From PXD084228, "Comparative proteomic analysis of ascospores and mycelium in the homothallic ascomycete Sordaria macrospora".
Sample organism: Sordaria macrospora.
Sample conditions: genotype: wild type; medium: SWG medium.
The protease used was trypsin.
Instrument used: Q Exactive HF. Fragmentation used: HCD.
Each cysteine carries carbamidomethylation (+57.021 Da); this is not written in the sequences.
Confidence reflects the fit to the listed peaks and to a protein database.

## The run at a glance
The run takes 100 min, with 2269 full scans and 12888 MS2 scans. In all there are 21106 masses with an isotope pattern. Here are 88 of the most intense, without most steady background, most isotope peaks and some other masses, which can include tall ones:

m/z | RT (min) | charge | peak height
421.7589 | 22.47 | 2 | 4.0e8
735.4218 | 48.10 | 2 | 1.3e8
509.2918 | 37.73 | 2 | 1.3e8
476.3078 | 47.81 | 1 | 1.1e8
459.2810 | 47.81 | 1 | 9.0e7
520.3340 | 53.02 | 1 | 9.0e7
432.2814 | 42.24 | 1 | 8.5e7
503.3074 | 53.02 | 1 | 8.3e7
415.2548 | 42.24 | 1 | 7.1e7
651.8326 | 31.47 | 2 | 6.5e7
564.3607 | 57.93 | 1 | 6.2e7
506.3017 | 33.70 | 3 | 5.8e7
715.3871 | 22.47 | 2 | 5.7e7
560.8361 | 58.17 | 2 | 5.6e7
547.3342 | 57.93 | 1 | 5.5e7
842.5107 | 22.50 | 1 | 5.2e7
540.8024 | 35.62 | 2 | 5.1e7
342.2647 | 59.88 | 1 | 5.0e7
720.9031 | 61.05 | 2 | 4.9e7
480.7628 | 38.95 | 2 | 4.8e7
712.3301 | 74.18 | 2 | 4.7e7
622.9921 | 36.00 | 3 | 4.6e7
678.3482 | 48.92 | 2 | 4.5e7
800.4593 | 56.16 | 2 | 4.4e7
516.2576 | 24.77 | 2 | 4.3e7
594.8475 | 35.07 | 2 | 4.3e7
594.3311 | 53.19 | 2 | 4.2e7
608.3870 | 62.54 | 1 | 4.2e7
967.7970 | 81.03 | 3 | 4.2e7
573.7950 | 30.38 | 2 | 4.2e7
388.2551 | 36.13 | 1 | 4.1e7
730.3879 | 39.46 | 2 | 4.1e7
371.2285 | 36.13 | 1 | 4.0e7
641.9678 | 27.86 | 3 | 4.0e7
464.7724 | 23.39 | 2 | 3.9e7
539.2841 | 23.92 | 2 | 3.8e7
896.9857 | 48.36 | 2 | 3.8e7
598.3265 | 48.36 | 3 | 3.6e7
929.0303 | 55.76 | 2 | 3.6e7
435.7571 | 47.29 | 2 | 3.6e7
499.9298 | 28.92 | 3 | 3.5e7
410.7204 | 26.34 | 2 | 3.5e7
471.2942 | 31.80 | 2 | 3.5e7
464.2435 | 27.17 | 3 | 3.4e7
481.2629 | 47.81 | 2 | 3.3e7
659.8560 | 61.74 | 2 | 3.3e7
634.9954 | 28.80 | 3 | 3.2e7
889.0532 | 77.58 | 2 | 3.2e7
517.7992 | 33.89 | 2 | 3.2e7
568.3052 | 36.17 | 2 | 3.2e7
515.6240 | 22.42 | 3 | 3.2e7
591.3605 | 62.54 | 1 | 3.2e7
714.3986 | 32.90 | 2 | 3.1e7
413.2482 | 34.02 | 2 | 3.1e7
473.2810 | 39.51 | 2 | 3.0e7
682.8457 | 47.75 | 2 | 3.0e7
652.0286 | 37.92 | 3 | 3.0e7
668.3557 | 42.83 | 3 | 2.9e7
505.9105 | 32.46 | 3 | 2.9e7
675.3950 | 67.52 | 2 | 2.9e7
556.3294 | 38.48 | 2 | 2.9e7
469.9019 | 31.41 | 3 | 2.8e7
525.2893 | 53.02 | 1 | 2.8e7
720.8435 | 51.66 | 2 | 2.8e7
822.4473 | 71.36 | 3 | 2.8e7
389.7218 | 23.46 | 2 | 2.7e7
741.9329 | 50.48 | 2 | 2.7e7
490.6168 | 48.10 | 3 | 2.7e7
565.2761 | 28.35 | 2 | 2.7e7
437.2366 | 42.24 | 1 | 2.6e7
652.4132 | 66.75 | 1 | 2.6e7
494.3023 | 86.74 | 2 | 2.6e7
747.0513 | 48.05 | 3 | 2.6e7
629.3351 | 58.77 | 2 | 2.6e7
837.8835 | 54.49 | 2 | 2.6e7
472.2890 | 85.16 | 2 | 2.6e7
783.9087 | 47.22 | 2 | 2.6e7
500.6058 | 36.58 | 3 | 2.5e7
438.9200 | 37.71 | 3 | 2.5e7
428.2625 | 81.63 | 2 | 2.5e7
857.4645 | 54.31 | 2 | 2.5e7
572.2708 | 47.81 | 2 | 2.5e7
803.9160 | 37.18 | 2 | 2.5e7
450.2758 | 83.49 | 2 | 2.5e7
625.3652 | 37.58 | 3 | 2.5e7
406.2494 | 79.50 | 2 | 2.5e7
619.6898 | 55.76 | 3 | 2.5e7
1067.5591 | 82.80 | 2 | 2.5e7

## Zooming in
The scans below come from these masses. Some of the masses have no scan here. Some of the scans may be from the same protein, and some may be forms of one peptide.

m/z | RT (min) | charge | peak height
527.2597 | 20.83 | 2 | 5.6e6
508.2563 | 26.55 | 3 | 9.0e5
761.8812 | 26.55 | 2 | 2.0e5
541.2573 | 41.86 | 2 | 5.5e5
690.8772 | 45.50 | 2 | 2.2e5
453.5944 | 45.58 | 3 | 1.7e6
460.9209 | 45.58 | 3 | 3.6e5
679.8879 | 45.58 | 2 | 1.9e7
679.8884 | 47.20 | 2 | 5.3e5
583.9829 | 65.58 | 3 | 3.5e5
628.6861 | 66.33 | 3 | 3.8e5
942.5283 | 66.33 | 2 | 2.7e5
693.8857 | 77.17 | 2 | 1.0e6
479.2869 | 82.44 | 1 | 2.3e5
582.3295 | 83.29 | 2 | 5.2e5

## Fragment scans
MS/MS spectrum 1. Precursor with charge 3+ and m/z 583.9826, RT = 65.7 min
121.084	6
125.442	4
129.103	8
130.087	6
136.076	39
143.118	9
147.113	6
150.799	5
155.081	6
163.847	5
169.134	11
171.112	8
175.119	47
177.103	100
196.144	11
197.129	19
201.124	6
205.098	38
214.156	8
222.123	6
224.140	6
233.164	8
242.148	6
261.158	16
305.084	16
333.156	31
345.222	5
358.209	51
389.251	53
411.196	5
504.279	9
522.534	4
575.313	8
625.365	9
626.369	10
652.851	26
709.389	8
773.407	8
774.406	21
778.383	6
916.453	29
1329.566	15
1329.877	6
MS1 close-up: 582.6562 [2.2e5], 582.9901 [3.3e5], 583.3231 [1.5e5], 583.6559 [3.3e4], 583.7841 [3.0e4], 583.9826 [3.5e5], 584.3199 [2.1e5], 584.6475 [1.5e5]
Ions assigned: no ion series assigned
Assignment: none found

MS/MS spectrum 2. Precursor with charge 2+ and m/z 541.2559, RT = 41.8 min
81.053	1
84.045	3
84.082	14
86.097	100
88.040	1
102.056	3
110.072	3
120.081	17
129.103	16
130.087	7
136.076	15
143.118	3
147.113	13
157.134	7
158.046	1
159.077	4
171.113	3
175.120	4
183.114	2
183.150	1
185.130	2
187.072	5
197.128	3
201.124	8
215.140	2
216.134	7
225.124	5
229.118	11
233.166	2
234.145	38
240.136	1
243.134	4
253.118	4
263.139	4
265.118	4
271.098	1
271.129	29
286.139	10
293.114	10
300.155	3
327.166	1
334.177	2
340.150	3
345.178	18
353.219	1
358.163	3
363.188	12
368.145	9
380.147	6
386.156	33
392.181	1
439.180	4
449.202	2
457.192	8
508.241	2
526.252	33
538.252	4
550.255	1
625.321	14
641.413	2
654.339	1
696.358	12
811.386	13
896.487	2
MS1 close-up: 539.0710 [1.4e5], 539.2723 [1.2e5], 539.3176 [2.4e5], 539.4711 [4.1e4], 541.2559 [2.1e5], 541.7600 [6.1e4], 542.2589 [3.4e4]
Ions assigned:
147.113 y1
234.145 y2
363.188 y3
526.252 y4
625.321 y5
696.358 y6
811.386 y7
158.046 b1
271.129 b2
386.156 b3
457.192 b4
129.103 y1-18
130.087 y1-17
216.134 y2-18
345.178 y3-18
508.241 y4-18
253.118 b2-18
368.145 b3-18
439.180 b4-18
538.252 b5-18
243.134 a2
358.163 a3
143.118 internal AV-28
159.077 internal DA-28
171.113 internal AV
187.072 internal DA
201.124 internal LD-28
229.118 internal LD
263.139 internal VY
265.118 internal YE-28
286.139 internal DAV
293.114 internal YE
300.155 internal LDA
334.177 internal AVY
380.147 internal YES
392.181 internal VYE
449.202 internal DAVY
84.045 imm E-18
84.082 imm K-17
86.097 imm L/I
88.040 imm D
102.056 imm E
136.076 imm Y
Assignment: (fo)-ELDAVYESK 85%; else anything else 15%
Source protein: Large ribosomal subunit protein uL4 C-terminal domain-containing protein (SMACR_02606, A0A8S9A057)

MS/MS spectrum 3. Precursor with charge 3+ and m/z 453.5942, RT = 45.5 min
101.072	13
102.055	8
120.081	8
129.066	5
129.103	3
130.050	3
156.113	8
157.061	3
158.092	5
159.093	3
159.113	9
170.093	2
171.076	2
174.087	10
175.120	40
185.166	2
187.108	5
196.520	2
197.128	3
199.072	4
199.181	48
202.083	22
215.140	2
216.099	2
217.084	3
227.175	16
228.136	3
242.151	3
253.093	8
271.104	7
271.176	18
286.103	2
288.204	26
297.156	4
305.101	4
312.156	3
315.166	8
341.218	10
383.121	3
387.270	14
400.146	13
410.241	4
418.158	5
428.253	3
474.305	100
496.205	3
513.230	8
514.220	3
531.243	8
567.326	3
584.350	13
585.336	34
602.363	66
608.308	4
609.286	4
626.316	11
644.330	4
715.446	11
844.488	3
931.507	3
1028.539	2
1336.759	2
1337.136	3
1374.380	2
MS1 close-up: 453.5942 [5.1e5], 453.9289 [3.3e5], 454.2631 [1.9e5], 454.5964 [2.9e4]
Ions assigned:
175.120 y1
288.204 y2
387.270 y3
474.305 y4
602.363 y5
715.446 y6
844.488 y7
931.507 y8
227.175 b2
341.218 b3
428.253 b4
644.330 b6
158.092 y1-17
271.176 y2-17
584.350 y5-18
585.336 y5-17
410.241 b4-18
626.316 b6-18
199.181 a2
159.113 internal SV-28
174.087 internal NS-28
187.108 internal SV
199.072 internal SE-18
202.083 internal NS
216.099 internal QS
217.084 internal SE
228.136 internal IN
242.151 internal IQ
297.156 internal INS-18
315.166 internal INS
418.158 internal NSSE
101.072 imm Q
102.055 imm E
Assignment: LINSSEIQSVLR 99%
Source protein: Large ribosomal subunit protein uL4 C-terminal domain-containing protein (SMACR_02606, A0A8S9A057)

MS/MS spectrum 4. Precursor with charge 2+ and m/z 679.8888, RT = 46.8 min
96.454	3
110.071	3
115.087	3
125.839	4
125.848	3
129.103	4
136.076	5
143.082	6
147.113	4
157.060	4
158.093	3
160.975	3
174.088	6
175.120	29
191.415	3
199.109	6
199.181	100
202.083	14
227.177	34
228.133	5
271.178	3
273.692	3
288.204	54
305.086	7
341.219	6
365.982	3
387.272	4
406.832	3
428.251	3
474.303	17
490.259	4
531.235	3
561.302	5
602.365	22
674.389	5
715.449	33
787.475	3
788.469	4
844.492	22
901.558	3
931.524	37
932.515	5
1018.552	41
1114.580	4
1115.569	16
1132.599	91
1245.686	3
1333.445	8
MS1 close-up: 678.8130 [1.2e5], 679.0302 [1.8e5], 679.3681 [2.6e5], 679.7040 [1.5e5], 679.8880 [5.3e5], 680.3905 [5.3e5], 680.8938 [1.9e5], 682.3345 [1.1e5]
Same neutral mass as scan 3, in a different charge state. Recurring here: scan 3's y1, y2, y3, y4, y5, y6, y7 and y8.
Ions assigned:
175.120 y1
288.204 y2
387.272 y3
474.303 y4
602.365 y5
715.449 y6
844.492 y7
931.524 y8
1018.552 y9
1132.599 y10
1245.686 y11
227.177 b2
341.219 b3
428.251 b4
158.093 y1-17
271.178 y2-17
1114.580 y10-18
1115.569 y10-17
199.181 a2
174.088 internal NS-28
202.083 internal NS
228.133 internal IN
Assignment: LINSSEIQSVLR 99%
Source protein: Large ribosomal subunit protein uL4 C-terminal domain-containing protein (SMACR_02606, A0A8S9A057)

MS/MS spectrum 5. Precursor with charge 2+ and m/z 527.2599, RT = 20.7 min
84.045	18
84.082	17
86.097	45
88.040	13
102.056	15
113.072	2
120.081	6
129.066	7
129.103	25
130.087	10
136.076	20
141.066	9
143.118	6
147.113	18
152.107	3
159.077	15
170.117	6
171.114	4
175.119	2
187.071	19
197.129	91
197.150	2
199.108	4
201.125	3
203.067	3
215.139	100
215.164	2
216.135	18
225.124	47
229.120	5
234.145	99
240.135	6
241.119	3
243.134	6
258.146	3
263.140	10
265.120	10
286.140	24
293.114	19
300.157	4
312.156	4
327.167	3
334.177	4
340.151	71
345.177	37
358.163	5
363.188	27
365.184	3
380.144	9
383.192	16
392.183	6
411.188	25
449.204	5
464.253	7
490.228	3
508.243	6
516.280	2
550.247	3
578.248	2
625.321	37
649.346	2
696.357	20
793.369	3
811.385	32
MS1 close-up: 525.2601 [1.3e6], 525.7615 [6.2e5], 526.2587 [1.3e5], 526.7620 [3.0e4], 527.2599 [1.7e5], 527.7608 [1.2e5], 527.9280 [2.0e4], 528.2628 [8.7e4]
Relative to scan 2, the neutral mass is about 27.99 Da lighter. Recurring here: scan 2's y1, y2, y3, y5, y6 and y7. Moved by the same mass: scan 2's b2 to 243.134, b3 to 358.163.
Ions assigned:
147.113 y1
234.145 y2
363.188 y3
625.321 y5
696.357 y6
811.385 y7
243.134 b2
358.163 b3
129.103 y1-18
130.087 y1-17
216.135 y2-18
345.177 y3-18
508.243 y4-18
793.369 y7-18
225.124 b2-18
340.151 b3-18
411.188 b4-18
102.056 a1
215.139 a2
143.118 internal AV-28
159.077 internal DA-28
171.114 internal AV
187.071 internal DA
201.125 internal LD-28
229.120 internal LD
263.140 internal VY
265.120 internal YE-28
286.140 internal DAV
293.114 internal YE
300.157 internal LDA
334.177 internal AVY
380.144 internal YES
392.183 internal VYE
449.204 internal DAVY
84.045 imm E-18
84.082 imm K-17
86.097 imm L/I
88.040 imm D
136.076 imm Y
Assignment: ELDAVYESK 99%
Source protein: Large ribosomal subunit protein uL4 C-terminal domain-containing protein (SMACR_02606, A0A8S9A057)

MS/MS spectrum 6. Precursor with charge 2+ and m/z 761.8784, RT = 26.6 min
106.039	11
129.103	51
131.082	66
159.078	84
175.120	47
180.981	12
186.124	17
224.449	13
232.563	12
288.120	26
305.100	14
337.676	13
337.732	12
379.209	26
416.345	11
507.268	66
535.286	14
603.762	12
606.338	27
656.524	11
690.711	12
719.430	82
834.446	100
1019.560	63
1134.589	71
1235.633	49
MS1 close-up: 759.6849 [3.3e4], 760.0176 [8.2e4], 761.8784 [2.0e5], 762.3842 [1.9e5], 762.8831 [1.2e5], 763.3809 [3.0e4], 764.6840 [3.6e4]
Ions assigned:
175.120 y1
379.209 y3
507.268 y4
606.338 y5
719.430 y6
834.446 y7
1019.560 y9
1134.589 y10
1235.633 y11
159.078 b2
288.120 b3
131.082 a2
186.124 internal GK
Assignment: SAETDGKDLVQGFR 99%
Source protein: Large ribosomal subunit protein uL4 C-terminal domain-containing protein (SMACR_02606, A0A8S9A057)

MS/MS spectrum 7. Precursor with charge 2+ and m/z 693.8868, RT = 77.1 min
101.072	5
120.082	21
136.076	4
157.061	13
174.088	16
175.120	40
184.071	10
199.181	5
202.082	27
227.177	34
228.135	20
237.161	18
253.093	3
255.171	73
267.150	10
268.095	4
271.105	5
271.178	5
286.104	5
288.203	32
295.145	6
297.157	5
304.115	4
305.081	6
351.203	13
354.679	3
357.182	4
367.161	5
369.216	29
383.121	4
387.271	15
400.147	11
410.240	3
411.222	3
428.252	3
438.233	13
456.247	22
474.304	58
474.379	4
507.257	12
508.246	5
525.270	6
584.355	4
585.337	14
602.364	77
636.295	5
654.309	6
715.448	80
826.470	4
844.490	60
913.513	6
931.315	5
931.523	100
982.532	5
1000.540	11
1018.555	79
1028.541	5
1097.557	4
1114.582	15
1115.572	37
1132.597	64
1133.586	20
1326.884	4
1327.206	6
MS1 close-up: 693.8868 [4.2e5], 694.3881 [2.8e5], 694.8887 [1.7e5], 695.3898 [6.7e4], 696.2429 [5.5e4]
Compared with scan 4, the neutral mass is about 28.00 Da heavier. Recurring here: that scan's y3, y4, y5, y6, y7, y8, y9 and y10. Moved by the same mass: that scan's b2 to 255.171, b3 to 369.216, b4 to 456.247.
Ions assigned:
175.120 y1
288.203 y2
387.271 y3
474.304 y4
602.364 y5
715.448 y6
844.490 y7
931.523 y8
1018.555 y9
1132.597 y10
255.171 b2
369.216 b3
456.247 b4
271.178 y2-17
584.355 y5-18
585.337 y5-17
913.513 y8-18
1000.540 y9-18
1114.582 y10-18
1115.572 y10-17
237.161 b2-18
351.203 b3-18
438.233 b4-18
525.270 b5-18
654.309 b6-18
227.177 a2
428.252 a4
174.088 internal NS-28
184.071 internal NS-18
202.082 internal NS
228.135 internal IN
286.104 internal SSE-18
304.115 internal SSE
101.072 imm Q
Assignment: (fo)-LINSSEIQSVLR 85%; else anything else 15%
Source protein: Large ribosomal subunit protein uL4 C-terminal domain-containing protein (SMACR_02606, A0A8S9A057)

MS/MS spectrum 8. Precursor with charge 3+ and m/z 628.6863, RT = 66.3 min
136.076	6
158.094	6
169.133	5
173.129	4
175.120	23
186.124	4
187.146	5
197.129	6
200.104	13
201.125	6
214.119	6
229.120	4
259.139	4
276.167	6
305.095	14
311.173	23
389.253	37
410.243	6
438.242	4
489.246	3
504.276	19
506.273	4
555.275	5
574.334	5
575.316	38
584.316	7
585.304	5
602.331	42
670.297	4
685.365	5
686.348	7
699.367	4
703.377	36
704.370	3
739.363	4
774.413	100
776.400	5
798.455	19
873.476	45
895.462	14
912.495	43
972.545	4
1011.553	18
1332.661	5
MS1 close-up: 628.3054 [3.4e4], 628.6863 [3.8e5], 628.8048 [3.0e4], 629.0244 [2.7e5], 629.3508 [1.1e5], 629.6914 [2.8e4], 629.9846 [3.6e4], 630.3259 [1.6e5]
Ions assigned:
175.120 y1
276.167 y2
389.253 y3
504.276 y4
575.316 y5
703.377 y6
774.413 y7
873.476 y8
972.545 y9
214.119 b2
489.246 b4
602.331 b5
798.455 b7
912.495 b8
1011.553 b9
158.094 y1-17
259.139 y2-17
685.365 y6-18
686.348 y6-17
584.316 b5-18
585.304 b5-17
895.462 b8-17
186.124 a2
574.334 a5
169.133 internal PV-28
197.129 internal PV
200.104 internal AQ
201.125 internal DL-28
229.120 internal DL
311.173 internal PVN
410.243 internal PVNV
Assignment: (fo)-KGFQLPVNVVAQADLTR 90%
Source protein: Large ribosomal subunit protein uL4 C-terminal domain-containing protein (SMACR_02606, A0A8S9A057)

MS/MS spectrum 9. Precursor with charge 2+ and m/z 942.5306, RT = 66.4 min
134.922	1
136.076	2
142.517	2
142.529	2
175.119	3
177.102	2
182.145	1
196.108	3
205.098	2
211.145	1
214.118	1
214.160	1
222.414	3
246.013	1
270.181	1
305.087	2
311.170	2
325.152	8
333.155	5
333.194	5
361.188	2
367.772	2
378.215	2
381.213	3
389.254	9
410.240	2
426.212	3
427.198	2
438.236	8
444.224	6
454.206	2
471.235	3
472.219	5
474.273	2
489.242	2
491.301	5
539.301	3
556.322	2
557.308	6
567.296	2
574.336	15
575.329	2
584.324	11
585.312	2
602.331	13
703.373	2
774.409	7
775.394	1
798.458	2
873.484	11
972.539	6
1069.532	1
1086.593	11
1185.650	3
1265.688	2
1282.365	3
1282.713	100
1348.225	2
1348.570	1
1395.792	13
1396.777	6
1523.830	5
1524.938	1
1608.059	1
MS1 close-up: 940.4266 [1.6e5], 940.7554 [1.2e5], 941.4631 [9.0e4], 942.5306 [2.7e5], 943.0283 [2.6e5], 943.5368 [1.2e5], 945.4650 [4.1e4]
Same neutral mass as scan 8, in a different charge state and at about the same time. Shared peaks include scan 8's b5, b7, y1, y3, y6, y7, y8 and y9.
Ions assigned:
175.119 y1
389.254 y3
703.373 y6
774.409 y7
873.484 y8
972.539 y9
1086.593 y10
1185.650 y11
1282.713 y12
1395.792 y13
1523.830 y14
214.118 b2
361.188 b3
489.242 b4
602.331 b5
798.458 b7
557.308 y5-18
1265.688 y12-17
196.108 b2-18
471.235 b4-18
472.219 b4-17
584.324 b5-18
585.312 b5-17
333.194 a3
574.336 a5
177.102 internal GF-28
205.098 internal GF
211.145 internal LP
270.181 internal VVA
311.170 internal PVN
333.155 internal GFQ
410.240 internal PVNV
Assignment: (fo)-KGFQLPVNVVAQADLTR 80%; else K(fo)GFQLPVNVVAQADLTR 10%
Source protein: Large ribosomal subunit protein uL4 C-terminal domain-containing protein (SMACR_02606, A0A8S9A057)

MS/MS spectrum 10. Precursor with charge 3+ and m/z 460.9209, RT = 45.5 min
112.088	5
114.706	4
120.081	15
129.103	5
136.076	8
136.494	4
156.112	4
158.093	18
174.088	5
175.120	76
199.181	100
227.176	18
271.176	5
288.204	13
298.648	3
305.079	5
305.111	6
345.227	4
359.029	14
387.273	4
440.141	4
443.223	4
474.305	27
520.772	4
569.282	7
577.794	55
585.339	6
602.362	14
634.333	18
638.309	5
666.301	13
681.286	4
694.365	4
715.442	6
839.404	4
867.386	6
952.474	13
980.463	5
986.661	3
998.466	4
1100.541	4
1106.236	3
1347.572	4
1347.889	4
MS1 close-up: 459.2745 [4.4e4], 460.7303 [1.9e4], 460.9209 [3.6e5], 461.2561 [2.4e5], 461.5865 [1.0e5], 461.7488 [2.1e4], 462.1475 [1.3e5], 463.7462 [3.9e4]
Against scan 4, this peptide measures about 21.98 Da heavier. Shared peaks include that scan's b2, y1, y2, y3, y4, y5 and y6.
Ions assigned:
175.120 y1
288.204 y2
387.273 y3
474.305 y4
602.362 y5
715.442 y6
520.772 y9(2+)
577.794 y10(2+)
634.333 y11(2+)
227.176 b2
158.093 y1-17
271.176 y2-17
585.339 y5-17
569.282 y10-17(2+)
199.181 a2
440.141 internal NSSE(na)
112.088 imm R-17
Assignment: LINSSEIQSVLR + a sodium ion in place of a proton (+21.982 Da) (site open) 90%
Source protein: Large ribosomal subunit protein uL4 C-terminal domain-containing protein (SMACR_02606, A0A8S9A057)

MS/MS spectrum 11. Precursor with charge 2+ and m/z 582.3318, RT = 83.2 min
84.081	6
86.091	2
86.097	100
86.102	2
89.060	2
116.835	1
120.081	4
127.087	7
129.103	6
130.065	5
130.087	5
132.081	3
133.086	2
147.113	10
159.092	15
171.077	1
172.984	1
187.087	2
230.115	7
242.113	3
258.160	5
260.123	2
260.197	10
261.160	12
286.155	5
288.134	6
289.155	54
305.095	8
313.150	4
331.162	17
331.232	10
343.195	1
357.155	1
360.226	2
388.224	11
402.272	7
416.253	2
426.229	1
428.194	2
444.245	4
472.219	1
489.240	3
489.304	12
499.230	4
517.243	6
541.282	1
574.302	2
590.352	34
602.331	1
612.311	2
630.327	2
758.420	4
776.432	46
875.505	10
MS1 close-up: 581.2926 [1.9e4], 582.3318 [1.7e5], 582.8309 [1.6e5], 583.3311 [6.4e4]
Ions assigned:
147.113 y1
260.197 y2
331.232 y3
402.272 y4
489.304 y5
590.352 y6
776.432 y7
875.505 y8
289.155 b2
388.224 b3
574.302 b4
129.103 y1-18
130.087 y1-17
758.420 y7-18
261.160 a2
360.226 a3
230.115 internal SAA
242.113 internal TSA-18
258.160 internal VW-28
260.123 internal TSA
286.155 internal VW
288.134 internal WT
331.162 internal TSAA
84.081 imm K-17
86.097 imm L/I
120.081 imm F
159.092 imm W
Assignment: (fo)-FIVWTSAAIK 85%; else anything else 15%
Source protein: Large ribosomal subunit protein uL4 C-terminal domain-containing protein (SMACR_02606, A0A8S9A057)

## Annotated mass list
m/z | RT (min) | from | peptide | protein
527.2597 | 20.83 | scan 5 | ELDAVYESK | Large ribosomal subunit protein uL4 C-terminal domain-containing protein (A0A8S9A057)
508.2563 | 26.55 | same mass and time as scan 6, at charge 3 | SAETDGKDLVQGFR | Large ribosomal subunit protein uL4 C-terminal domain-containing protein (A0A8S9A057)
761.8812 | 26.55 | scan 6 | SAETDGKDLVQGFR | Large ribosomal subunit protein uL4 C-terminal domain-containing protein (A0A8S9A057)
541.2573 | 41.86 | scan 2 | (fo)-ELDAVYESK | Large ribosomal subunit protein uL4 C-terminal domain-containing protein (A0A8S9A057)
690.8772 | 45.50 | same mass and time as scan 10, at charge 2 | LINSSEIQSVLR and a sodium ion in place of a proton (+21.982 Da), position not fixed by the fragments | Large ribosomal subunit protein uL4 C-terminal domain-containing protein (A0A8S9A057)
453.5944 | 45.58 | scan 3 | LINSSEIQSVLR | Large ribosomal subunit protein uL4 C-terminal domain-containing protein (A0A8S9A057)
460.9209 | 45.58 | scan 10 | LINSSEIQSVLR, carrying a sodium ion in place of a proton (+21.982 Da) at an undetermined site | Large ribosomal subunit protein uL4 C-terminal domain-containing protein (A0A8S9A057)
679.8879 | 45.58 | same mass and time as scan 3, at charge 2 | LINSSEIQSVLR | Large ribosomal subunit protein uL4 C-terminal domain-containing protein (A0A8S9A057)
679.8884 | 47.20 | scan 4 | LINSSEIQSVLR | Large ribosomal subunit protein uL4 C-terminal domain-containing protein (A0A8S9A057)
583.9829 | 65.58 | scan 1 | unknown | -
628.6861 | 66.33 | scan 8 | (fo)-KGFQLPVNVVAQADLTR | Large ribosomal subunit protein uL4 C-terminal domain-containing protein (A0A8S9A057)
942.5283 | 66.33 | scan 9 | (fo)-KGFQLPVNVVAQADLTR (site uncertain) | Large ribosomal subunit protein uL4 C-terminal domain-containing protein (A0A8S9A057)
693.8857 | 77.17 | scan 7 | (fo)-LINSSEIQSVLR | Large ribosomal subunit protein uL4 C-terminal domain-containing protein (A0A8S9A057)
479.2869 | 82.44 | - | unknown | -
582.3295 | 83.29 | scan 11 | (fo)-FIVWTSAAIK | Large ribosomal subunit protein uL4 C-terminal domain-containing protein (A0A8S9A057)

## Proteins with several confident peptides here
- Scans 2, 3, 4, 5, 6, 7, 8, 9, 10 and 11: 5 peptides of Large ribosomal subunit protein uL4 C-terminal domain-containing protein (SMACR_02606, A0A8S9A057). These scans cover residues 212-225 and 252-299 of its 361 residues.